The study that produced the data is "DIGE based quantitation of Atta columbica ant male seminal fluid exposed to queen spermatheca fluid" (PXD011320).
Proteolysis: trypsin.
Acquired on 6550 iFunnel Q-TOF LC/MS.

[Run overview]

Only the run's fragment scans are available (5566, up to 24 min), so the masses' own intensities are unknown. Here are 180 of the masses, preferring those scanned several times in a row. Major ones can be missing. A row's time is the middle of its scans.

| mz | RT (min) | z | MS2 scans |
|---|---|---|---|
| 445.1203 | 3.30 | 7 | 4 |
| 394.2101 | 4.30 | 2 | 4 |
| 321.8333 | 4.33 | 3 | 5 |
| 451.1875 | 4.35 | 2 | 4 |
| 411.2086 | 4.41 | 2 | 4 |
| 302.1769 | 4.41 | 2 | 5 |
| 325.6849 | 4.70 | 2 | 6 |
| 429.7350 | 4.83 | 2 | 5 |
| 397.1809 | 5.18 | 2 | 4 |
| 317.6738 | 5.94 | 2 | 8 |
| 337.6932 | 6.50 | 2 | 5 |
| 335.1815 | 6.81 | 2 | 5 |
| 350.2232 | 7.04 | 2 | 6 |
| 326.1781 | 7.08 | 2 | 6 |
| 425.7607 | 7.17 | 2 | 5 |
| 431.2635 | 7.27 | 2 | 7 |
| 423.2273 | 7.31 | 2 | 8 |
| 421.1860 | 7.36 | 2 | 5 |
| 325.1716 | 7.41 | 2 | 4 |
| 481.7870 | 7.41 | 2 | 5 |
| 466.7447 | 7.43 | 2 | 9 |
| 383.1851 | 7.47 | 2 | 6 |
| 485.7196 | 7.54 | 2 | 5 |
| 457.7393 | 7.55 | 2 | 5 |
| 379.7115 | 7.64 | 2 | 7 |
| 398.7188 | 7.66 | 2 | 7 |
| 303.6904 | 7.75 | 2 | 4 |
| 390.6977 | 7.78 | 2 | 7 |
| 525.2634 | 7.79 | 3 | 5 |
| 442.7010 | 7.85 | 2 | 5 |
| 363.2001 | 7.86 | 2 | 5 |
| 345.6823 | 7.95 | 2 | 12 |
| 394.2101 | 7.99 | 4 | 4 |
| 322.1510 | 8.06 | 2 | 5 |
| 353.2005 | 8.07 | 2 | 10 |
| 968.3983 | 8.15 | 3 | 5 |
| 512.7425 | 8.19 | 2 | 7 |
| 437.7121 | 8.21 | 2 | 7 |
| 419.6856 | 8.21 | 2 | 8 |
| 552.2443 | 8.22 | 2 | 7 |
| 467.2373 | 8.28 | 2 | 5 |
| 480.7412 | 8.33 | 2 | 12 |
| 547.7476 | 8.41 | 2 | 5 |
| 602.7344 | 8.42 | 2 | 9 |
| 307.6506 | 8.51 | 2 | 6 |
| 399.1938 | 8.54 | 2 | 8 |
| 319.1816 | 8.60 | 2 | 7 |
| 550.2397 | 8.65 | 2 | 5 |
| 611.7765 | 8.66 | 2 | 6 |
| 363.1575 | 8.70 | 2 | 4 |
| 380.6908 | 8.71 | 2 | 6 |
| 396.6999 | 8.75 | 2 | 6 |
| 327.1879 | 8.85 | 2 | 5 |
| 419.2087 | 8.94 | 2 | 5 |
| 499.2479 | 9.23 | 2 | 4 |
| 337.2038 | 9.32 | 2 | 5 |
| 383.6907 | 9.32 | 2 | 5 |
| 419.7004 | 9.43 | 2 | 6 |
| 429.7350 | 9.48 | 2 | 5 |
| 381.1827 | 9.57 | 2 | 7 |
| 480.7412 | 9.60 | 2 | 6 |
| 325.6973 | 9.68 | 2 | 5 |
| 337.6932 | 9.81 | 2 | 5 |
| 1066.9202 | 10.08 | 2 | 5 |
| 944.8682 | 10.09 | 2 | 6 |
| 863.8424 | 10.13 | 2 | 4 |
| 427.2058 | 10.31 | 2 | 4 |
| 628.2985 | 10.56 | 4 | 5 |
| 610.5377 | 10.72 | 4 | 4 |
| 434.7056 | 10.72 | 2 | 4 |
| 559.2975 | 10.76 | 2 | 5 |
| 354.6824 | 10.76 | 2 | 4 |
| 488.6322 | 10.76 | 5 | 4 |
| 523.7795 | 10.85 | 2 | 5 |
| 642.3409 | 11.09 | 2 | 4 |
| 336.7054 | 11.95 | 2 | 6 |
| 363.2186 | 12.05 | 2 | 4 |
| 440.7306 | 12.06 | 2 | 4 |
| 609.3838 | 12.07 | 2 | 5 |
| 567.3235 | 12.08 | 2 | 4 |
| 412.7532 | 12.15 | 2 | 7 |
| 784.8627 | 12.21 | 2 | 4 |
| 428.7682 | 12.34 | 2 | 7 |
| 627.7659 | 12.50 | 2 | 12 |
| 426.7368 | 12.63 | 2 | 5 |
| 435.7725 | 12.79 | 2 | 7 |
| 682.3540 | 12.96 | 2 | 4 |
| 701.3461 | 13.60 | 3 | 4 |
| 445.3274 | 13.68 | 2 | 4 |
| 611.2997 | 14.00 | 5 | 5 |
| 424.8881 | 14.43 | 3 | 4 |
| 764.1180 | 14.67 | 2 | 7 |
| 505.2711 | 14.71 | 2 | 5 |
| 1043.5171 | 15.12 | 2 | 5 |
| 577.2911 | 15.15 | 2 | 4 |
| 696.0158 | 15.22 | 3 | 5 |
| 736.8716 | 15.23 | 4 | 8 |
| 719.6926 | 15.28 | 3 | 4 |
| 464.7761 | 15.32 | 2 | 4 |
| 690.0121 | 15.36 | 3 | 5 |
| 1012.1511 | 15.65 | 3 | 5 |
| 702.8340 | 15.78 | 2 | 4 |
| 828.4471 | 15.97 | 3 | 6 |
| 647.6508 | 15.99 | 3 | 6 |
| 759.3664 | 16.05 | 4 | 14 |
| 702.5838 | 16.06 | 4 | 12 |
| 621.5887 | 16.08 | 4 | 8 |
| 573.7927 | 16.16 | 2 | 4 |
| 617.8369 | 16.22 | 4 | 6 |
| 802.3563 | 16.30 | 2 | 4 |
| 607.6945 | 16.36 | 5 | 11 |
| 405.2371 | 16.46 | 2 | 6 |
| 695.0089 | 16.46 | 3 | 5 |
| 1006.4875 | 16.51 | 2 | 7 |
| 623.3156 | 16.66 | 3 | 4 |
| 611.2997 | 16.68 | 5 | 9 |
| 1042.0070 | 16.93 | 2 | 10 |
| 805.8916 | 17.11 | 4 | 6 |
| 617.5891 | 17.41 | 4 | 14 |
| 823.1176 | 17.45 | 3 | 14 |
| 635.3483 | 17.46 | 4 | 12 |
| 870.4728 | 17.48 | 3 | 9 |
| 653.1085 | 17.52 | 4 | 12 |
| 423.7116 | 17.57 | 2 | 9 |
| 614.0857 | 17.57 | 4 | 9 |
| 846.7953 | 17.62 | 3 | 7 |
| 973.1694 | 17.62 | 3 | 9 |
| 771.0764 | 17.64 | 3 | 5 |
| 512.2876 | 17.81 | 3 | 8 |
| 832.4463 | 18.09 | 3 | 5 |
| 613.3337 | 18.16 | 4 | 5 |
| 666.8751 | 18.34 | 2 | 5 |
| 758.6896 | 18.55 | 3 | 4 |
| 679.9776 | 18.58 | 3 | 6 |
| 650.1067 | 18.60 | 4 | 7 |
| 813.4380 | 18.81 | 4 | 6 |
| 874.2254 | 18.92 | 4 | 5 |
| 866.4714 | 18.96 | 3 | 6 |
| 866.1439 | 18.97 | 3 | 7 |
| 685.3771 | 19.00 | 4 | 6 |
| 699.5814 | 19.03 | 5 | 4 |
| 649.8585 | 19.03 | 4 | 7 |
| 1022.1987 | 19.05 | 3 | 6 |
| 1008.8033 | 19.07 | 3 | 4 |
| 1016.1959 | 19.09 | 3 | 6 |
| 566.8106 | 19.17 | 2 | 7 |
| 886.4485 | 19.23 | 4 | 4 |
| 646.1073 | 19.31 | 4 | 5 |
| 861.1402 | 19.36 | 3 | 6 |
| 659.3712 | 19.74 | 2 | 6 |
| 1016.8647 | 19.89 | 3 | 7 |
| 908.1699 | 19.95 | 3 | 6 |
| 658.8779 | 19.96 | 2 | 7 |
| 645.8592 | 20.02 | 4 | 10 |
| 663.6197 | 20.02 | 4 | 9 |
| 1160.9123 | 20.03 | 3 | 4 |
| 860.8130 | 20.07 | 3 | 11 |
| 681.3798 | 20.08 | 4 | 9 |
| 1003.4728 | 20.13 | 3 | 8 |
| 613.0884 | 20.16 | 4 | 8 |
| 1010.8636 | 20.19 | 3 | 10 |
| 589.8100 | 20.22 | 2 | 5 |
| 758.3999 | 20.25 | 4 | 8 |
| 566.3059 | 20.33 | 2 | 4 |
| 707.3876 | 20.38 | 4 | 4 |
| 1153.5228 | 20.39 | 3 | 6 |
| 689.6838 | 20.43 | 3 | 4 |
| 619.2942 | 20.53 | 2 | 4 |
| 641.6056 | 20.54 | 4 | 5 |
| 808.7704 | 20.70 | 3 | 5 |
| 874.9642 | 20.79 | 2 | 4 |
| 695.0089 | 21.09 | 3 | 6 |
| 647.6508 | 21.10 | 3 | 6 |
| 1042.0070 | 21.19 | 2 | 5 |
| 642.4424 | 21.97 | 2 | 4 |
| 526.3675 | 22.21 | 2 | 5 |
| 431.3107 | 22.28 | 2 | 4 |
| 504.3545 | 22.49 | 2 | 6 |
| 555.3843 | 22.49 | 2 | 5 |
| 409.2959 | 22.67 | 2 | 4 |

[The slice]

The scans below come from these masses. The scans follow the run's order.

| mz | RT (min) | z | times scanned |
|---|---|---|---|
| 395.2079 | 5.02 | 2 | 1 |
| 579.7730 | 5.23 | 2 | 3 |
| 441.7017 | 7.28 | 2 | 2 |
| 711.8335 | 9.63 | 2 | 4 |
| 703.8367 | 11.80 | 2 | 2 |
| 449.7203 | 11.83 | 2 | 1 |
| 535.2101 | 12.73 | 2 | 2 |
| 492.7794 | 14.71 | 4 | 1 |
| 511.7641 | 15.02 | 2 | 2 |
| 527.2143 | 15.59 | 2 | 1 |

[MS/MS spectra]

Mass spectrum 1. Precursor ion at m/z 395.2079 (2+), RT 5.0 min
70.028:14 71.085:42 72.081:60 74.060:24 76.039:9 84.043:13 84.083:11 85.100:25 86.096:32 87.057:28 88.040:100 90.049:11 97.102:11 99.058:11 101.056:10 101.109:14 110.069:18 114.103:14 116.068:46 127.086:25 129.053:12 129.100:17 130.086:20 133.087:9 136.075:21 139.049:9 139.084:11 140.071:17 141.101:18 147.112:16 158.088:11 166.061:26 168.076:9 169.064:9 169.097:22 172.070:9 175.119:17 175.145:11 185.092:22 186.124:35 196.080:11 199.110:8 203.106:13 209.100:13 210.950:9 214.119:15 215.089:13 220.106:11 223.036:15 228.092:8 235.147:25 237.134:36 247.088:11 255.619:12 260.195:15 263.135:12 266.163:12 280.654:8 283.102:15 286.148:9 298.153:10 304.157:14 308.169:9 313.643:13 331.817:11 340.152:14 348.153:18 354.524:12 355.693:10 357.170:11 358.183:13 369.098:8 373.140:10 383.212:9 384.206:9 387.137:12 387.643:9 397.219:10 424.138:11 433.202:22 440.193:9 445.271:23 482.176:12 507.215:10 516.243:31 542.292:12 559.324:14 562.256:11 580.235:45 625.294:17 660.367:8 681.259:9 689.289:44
Proposed peptide: ETNGQIK 85%
Marked peaks:
imm T 74.060
imm E-H2O 84.043
imm L/I 86.096
y1-H2O 129.100
y1-NH3 130.086
y1 147.112
a2 203.106
y2 260.195
y4 445.271
y5-NH3 542.292
y5 559.324
b6-H2O 625.294
y6 660.367

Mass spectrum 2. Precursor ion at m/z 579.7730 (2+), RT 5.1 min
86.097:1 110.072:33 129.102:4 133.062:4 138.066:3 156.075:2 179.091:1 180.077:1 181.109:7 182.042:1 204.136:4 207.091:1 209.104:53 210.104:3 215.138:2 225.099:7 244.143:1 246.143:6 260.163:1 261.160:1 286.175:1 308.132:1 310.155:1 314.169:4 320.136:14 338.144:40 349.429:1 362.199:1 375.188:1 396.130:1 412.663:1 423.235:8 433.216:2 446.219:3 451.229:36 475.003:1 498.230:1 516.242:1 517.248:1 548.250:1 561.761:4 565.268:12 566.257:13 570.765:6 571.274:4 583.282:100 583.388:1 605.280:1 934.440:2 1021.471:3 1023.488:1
Proposed peptide: HSTVEENTGGK 80%
Marked peaks:
imm H 110.072
y1-H2O 129.102
y2 204.136
b2-H2O 207.091
b2 225.099
y3 261.160
b3-H2O 308.132
y4 362.199
p-H2O++ 570.765
y6 605.280
y9 934.440
y10 1021.471

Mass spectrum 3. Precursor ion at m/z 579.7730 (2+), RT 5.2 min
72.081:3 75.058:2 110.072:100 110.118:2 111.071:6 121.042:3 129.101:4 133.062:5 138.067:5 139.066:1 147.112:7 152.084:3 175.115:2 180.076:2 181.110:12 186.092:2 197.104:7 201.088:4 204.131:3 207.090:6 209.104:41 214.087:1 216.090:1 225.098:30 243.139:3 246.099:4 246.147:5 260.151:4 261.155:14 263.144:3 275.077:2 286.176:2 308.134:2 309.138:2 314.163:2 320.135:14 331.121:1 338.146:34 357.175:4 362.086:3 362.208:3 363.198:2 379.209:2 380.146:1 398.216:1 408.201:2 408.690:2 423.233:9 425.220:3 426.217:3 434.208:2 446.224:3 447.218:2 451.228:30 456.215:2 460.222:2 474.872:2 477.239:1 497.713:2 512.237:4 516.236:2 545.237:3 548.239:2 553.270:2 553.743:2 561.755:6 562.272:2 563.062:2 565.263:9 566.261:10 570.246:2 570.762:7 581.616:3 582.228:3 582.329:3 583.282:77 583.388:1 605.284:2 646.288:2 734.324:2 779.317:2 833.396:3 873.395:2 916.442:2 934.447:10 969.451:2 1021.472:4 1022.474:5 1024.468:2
Proposed peptide: HSTVEENTGGK 99%
Marked peaks:
imm V 72.081
imm H 110.072
y1-H2O 129.101
y1 147.112
a2 197.104
y2 204.131
b2-H2O 207.090
b2 225.098
y3 261.155
b3-H2O 308.134
y4 362.208
y8-H2O++ 408.201
y8-NH3++ 408.690
b4 425.220
b10-H2O++ 497.713
p-H2O++ 570.762
y6 605.284
y7 734.324
b7-H2O 779.317
y8 833.396
y9-H2O 916.442
y9 934.447
y10 1021.472
y10 isotope 1022.474

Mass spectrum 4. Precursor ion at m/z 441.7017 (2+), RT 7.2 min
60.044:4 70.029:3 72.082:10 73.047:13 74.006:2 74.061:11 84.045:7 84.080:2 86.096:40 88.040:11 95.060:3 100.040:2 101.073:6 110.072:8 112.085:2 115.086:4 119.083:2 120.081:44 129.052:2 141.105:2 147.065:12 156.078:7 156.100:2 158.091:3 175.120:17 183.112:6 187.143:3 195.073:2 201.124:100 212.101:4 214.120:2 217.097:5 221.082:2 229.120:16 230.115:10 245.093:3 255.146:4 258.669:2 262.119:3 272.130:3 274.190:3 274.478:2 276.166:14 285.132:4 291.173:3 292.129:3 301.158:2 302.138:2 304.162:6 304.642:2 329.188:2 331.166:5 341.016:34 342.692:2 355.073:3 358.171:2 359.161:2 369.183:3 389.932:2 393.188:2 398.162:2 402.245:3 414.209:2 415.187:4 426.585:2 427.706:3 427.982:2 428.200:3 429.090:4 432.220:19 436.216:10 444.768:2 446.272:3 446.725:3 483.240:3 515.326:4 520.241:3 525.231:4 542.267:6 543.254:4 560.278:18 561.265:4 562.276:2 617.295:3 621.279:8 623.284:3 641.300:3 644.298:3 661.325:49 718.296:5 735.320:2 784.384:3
Proposed peptide: FNTEDTR 65%
Marked peaks:
imm T 74.061
imm E-H2O 84.045
imm D 88.040
imm F 120.081
y1-NH3 158.091
y1 175.120
b2-NH3 245.093
b2 262.119
y2 276.166
y5-H2O++ 302.138
y6-H2O++ 359.161
y4 520.241
y5 621.279
y6-NH3 718.296
y6 735.320

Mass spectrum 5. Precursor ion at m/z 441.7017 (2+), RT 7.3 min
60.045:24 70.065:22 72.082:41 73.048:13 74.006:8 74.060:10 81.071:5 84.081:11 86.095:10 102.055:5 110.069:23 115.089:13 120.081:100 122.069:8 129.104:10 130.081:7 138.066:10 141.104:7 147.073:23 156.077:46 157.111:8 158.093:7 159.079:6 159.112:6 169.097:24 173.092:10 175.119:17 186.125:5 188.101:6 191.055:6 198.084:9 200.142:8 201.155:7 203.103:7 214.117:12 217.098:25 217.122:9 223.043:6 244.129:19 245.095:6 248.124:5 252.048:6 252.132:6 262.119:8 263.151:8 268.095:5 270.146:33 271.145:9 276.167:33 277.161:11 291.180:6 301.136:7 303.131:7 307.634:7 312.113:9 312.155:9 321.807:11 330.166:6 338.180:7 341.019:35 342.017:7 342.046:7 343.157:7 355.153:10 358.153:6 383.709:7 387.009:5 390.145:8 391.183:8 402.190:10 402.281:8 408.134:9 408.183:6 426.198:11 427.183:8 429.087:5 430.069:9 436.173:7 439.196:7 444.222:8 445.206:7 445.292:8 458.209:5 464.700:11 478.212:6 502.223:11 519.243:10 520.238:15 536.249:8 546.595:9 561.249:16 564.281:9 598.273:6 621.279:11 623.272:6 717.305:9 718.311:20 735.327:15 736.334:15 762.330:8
Proposed peptide: FNTEDTR 75%
Marked peaks:
imm T 74.060
imm E 102.055
imm F 120.081
y1-NH3 158.093
y1 175.119
b2-NH3 245.095
b2 262.119
y2 276.167
y4-H2O 502.223
y4 520.238
y5 621.279
y6 735.327

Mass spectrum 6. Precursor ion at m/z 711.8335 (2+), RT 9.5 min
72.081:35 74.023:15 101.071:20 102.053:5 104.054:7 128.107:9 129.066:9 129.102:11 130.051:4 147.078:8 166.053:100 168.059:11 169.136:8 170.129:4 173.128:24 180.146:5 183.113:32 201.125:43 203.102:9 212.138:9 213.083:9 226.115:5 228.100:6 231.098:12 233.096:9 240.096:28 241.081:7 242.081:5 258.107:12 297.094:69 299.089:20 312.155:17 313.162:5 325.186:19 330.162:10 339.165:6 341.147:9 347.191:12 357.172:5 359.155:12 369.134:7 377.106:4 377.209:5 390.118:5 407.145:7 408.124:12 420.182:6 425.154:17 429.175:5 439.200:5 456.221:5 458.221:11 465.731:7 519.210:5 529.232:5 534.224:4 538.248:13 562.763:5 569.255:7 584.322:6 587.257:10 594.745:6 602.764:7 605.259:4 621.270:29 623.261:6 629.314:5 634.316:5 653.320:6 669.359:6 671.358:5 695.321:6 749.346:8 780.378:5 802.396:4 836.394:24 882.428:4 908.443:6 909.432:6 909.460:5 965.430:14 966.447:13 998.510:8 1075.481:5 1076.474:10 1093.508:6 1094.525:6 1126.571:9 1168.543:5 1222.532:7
Proposed peptide: VTEQESKPVQMM(ox) 99%
Marked peaks:
imm V 72.081
imm Q 101.071
imm E 102.053
imm M 104.054
y1 166.053
a2 173.128
b2-H2O 183.113
b2 201.125
int(TE-CO) 203.102
int(TE) 231.098
y2-CH4SO 233.096
int(EQ-H2O) 240.096
int(EQ) 258.107
y2 297.094
b3-H2O 312.155
int(PVQ) 325.186
b3 330.162
int(TEQ) 359.155
y3-NH3 408.124
y3 425.154
b4 458.221
y9-H2O++ 538.248
b5-H2O 569.255
b5 587.257
y10-H2O++ 602.764
y5 621.270
b11++ 629.314
b7 802.396
y7 836.394
b8-NH3 882.428
y8 965.430
b9 998.510
y9-H2O 1075.481
y9-NH3 1076.474
y9 1093.508
b10 1126.571
y10 1222.532

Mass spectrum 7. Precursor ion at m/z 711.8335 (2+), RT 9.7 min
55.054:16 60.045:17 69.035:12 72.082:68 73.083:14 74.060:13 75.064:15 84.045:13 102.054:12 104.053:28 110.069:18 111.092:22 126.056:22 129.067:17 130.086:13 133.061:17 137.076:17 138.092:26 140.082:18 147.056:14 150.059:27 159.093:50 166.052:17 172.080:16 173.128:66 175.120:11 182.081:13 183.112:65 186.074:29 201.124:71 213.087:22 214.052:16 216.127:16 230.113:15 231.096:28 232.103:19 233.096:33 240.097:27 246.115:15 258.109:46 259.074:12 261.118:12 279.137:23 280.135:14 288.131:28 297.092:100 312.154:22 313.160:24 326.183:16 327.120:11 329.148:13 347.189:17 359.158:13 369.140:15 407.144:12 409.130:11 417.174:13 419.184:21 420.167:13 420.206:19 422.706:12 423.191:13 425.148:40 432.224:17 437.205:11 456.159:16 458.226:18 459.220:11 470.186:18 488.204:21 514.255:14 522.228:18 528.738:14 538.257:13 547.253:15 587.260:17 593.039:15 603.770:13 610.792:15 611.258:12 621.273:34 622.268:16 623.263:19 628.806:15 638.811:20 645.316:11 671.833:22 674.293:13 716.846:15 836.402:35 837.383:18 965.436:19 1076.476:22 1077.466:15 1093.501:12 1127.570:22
The same precursor as scan 6 and at about the same time. A modification may sit on another residue here, which would move the fragments between the two sites. The peaks in common include scan 6's b4, b5, y2, y3, y5, y7, y8 and y9.
Proposed peptide: VTEQESKPVQM(ox)M 70% or VTEQESKPVQMM(ox) 30%
Marked peaks (first sequence):
imm S 60.045
imm V 72.082
imm T 74.060
imm E-H2O 84.045
imm E 102.054
imm M 104.053
y1 150.059
a2 173.128
b2-H2O 183.112
b2 201.124
y2-CH4SO 233.096
y2 297.092
b3-H2O 312.154
int(TEQ) 359.158
y3-H2O 407.144
y3 425.148
b4 458.226
y9-H2O++ 538.257
y9++ 547.253
b5 587.260
y5 621.273
b11-NH3++ 628.806
b6 674.293
y7 836.402
y8 965.436
y9-NH3 1076.476
y9 1093.501

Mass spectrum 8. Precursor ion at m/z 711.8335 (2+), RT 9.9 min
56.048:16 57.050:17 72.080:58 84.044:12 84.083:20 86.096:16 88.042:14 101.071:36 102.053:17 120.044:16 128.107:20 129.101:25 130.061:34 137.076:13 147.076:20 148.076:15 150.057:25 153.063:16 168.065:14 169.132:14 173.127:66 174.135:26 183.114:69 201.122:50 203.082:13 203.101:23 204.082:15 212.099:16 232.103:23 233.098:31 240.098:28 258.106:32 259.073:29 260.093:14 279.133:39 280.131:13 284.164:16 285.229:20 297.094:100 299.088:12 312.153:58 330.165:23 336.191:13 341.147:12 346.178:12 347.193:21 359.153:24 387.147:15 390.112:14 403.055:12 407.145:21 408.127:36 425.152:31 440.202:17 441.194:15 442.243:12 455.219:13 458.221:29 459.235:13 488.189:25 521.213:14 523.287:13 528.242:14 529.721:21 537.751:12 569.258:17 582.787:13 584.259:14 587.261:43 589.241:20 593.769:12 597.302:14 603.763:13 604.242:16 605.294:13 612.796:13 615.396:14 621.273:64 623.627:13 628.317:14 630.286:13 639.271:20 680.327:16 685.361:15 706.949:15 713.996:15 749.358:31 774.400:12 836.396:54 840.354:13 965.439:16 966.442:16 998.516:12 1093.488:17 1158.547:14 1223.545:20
The same precursor as scan 6 and at about the same time. A modification may sit on another residue here, which would move the fragments between the two sites. Recurring here: scan 6's b5, b9, y2, y3, y5, y7, y8 and y9.
Proposed peptide: VTEQESKPVQM(ox)M 90% or VTEQESKPVQMM(ox) 10%
Marked peaks (first sequence):
imm V 72.080
imm E-H2O 84.044
imm Q 101.071
imm E 102.053
y1 150.057
a2 173.127
b2-H2O 183.114
b2 201.122
y2 297.094
b3-H2O 312.153
b3 330.165
int(TEQ) 359.153
int(EQE) 387.147
y3-NH3 408.127
y3 425.152
b4-NH3 441.194
b4 458.221
b5-H2O 569.258
b5 587.261
y5-NH3 604.242
y5 621.273
y6 749.358
y7 836.396
y8 965.439
y8 isotope 966.442
b9 998.516
y9 1093.488
y10-CH4SO 1158.547

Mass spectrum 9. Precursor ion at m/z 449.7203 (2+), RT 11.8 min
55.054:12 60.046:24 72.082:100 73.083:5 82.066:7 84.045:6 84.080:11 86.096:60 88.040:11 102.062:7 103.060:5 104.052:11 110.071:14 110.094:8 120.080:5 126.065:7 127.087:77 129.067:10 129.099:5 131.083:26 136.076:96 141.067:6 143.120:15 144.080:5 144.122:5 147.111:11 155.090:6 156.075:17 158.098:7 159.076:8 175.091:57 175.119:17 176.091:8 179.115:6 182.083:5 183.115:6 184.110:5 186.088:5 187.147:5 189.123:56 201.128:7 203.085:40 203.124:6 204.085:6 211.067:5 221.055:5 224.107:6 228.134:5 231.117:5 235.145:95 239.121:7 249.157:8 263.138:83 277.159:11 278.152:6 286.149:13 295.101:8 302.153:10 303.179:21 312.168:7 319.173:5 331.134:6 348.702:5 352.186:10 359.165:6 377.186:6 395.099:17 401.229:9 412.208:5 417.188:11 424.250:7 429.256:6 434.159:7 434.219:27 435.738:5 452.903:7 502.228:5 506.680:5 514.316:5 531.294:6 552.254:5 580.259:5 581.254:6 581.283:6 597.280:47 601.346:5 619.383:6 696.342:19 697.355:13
Proposed peptide: AMVYMGAR 90%
Marked peaks:
imm V 72.082
imm M 104.052
imm Y 136.076
a2 175.091
y1 175.119
b2 203.085
y3-NH3 286.149
b3 302.153
y3 303.179
y4-NH3 417.188
y4 434.219
y5-NH3 580.259
y5 597.280

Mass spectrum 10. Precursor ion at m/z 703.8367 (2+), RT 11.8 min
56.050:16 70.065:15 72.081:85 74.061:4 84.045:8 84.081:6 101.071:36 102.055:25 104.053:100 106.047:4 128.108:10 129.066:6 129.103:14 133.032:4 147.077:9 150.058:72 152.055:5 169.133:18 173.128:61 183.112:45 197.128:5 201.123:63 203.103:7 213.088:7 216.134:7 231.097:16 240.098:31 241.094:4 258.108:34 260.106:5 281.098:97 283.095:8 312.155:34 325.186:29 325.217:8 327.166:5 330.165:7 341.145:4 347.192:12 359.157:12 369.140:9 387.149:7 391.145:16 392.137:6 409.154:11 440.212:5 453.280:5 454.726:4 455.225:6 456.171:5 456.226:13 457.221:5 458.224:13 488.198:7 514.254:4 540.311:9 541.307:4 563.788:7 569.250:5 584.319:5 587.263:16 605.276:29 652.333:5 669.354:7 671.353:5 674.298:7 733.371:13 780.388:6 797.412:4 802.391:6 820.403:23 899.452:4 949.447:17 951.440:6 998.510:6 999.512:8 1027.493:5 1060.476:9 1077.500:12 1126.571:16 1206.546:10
Compared with scan 6, this peptide measures about 15.99 Da lighter. Recurring here: scan 6's b2, b3, b4, b5, b7, b9 and b10. Shifted by that mass: that scan's y1 to 150.058, y2 to 281.098, y3 to 409.154, y5 to 605.276, y7 to 820.403.
Proposed peptide: VTEQESKPVQMM 99%
Marked peaks:
imm P 70.065
imm V 72.081
imm T 74.061
imm E-H2O 84.045
imm K-NH3 84.081
imm Q 101.071
imm E 102.055
imm M 104.053
y1 150.058
int(PV-CO) 169.133
a2 173.128
b2-H2O 183.112
int(PV) 197.128
b2 201.123
int(TE-CO) 203.103
int(TE-H2O) 213.088
int(SK) 216.134
int(TE) 231.097
int(EQ-H2O) 240.098
int(EQ) 258.108
int(QM) 260.106
y2 281.098
b3-H2O 312.155
int(PVQ) 325.186
b3 330.165
int(TEQ-H2O) 341.145
int(TEQ) 359.157
int(EQE-H2O) 369.140
int(EQE) 387.149
y3-H2O 391.145
y3 409.154
b4-H2O 440.212
int(KPVQ) 453.280
int(PVQM) 456.226
b4 458.224
int(TEQE) 488.198
b10++ 563.788
b5-H2O 569.250
b5 587.263
y5 605.276
b6 674.298
y6 733.371
b7 802.391
y7 820.403
b8 899.452
y8 949.447
b9 998.510
b9 isotope 999.512
y9-NH3 1060.476
y9 1077.500
b10 1126.571
y10 1206.546

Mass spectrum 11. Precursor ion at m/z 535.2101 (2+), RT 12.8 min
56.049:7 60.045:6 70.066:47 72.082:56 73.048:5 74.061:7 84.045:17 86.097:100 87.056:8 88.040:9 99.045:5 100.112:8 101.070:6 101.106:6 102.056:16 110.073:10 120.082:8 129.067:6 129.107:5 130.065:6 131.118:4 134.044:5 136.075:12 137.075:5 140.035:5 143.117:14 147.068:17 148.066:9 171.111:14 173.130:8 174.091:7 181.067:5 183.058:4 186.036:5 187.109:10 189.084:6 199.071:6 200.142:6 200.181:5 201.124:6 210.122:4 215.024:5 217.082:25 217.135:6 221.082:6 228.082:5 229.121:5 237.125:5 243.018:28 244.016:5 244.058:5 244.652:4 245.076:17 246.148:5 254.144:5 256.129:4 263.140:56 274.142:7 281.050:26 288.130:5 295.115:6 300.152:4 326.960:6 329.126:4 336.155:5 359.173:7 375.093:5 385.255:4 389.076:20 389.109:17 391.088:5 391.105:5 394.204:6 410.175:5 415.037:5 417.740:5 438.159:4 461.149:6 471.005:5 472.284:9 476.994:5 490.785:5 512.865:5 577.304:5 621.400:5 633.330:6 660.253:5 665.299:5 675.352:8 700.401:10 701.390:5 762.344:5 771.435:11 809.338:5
Proposed peptide: DEDTQAM(ox)PF 40%
Marked peaks:
imm P 70.066
imm T 74.061
imm E-H2O 84.045
a1 88.040
imm Q 101.070
imm E 102.056
imm F 120.082
a2 217.082
b2 245.076
y2 263.140
y3 410.175
b4 461.149
b6 660.253

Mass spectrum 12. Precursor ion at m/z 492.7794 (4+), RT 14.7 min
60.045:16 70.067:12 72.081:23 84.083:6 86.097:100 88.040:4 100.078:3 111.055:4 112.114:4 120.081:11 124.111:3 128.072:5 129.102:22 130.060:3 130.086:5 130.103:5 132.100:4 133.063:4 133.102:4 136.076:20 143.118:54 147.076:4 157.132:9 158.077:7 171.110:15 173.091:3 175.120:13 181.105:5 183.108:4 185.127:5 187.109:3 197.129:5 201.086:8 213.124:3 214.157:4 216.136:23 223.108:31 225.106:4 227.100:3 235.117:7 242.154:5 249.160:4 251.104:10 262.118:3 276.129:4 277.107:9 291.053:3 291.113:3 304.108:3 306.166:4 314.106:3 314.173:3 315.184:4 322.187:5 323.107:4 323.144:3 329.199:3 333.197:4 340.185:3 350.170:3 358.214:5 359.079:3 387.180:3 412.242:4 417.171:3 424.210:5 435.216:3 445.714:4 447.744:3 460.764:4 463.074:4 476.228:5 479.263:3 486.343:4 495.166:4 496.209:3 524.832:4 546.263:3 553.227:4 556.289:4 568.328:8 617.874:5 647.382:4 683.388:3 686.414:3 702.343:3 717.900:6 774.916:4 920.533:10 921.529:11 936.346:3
Proposed peptide: GLSYLAEVSKPHAEVVLR 90%
Marked peaks:
imm S 60.045
imm P 70.067
imm V 72.081
imm L/I 86.097
imm Y 136.076
a2 143.118
int(LA-CO) 157.132
b2 171.110
int(AE-CO) 173.091
y1 175.120
int(LA) 185.127
int(VS) 187.109
int(AE) 201.086
int(PH) 235.117
y7++ 412.242
y8++ 460.764
y4 486.343
y10++ 568.328
y11++ 617.874
y6 686.414
y13++ 717.900
y8 920.533
y8 isotope 921.529

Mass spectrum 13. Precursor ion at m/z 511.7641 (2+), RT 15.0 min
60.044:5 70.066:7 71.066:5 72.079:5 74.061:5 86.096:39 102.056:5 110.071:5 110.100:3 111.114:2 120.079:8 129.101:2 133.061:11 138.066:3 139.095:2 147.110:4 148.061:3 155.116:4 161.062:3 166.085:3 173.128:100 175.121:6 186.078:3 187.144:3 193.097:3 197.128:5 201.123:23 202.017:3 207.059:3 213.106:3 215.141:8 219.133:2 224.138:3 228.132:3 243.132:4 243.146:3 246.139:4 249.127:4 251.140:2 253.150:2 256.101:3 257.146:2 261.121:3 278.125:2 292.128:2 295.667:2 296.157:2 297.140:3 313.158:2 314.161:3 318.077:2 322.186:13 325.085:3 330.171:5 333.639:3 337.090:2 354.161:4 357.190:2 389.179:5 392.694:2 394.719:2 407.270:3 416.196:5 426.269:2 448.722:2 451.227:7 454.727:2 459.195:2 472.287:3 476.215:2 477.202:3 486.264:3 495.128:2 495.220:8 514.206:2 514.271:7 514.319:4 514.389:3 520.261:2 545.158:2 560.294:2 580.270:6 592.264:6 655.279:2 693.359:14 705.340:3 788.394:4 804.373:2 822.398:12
Proposed peptide: SLELEEFR 90%
Marked peaks:
a1 60.044
imm L/I 86.096
imm E 102.056
imm F 120.079
a2 173.128
y1 175.121
b2 201.123
int(LE-CO) 215.141
int(LE) 243.132
y2 322.186
b3 330.171
y3 451.227
y4 580.270
y5 693.359
y6-H2O 804.373
y6 822.398

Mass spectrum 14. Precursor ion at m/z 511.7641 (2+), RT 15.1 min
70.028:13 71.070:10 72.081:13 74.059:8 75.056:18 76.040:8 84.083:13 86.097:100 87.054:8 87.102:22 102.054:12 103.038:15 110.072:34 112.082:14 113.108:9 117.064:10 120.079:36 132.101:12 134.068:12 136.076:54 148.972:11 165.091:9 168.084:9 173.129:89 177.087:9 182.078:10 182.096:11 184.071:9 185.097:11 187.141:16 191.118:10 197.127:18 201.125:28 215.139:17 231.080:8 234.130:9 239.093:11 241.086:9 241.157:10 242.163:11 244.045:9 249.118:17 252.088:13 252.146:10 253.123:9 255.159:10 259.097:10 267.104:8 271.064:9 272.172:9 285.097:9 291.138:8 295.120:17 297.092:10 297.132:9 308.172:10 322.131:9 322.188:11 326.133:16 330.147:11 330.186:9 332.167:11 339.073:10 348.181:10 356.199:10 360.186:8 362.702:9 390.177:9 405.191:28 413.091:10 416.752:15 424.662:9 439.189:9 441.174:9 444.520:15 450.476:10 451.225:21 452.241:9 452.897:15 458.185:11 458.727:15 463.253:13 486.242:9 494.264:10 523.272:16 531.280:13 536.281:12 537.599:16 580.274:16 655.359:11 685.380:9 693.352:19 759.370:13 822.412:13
Same precursor as scan 13 and at about the same time. Shared peaks include that scan's b2, y2, y3, y4, y5 and y6.
Proposed peptide: SLELEEFR 65%
Marked peaks:
imm L/I 86.097
imm E 102.054
imm F 120.079
a2 173.129
b2 201.125
y2 322.188
y3 451.225
y4 580.274
y5 693.352
y6 822.412

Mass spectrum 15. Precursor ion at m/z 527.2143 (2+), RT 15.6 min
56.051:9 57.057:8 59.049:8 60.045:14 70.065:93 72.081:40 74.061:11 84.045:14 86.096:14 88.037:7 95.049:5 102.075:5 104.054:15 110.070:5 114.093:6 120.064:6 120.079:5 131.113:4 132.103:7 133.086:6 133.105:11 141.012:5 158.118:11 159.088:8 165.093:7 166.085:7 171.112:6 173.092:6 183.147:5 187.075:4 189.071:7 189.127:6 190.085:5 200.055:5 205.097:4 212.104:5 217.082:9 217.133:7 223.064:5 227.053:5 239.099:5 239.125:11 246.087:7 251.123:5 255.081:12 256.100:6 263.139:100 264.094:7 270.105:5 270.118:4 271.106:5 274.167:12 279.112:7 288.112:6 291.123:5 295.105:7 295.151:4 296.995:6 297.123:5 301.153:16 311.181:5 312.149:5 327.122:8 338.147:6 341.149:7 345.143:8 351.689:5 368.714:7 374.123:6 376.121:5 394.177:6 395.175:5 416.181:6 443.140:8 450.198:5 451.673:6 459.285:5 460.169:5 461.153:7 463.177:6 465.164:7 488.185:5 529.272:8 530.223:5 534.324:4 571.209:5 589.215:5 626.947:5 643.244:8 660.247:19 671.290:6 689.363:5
Proposed peptide: DEDTQAMPF 98%
Marked peaks:
imm P 70.065
imm T 74.061
imm E-H2O 84.045
imm M 104.054
imm F 120.079
y1 166.085
a2 217.082
y2 263.139
int(TQA) 301.153
int(DTQ) 345.143
y3 394.177
int(DTQA) 416.181
b4-H2O 443.140
b4 461.153
b5-H2O 571.209
b5 589.215
b6 660.247

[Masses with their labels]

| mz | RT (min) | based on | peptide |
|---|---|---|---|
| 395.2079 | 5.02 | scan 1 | ETNGQIK |
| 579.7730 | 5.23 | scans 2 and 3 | HSTVEENTGGK |
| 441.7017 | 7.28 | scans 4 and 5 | FNTEDTR (uncertain) |
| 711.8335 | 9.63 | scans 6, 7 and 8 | VTEQESKPVQMM(ox) |
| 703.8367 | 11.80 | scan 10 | VTEQESKPVQMM |
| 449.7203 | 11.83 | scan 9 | AMVYMGAR |
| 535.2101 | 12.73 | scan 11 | DEDTQAM(ox)PF (only a guess) |
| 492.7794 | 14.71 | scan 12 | GLSYLAEVSKPHAEVVLR |
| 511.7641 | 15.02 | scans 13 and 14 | SLELEEFR |
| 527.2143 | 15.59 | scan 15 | DEDTQAMPF |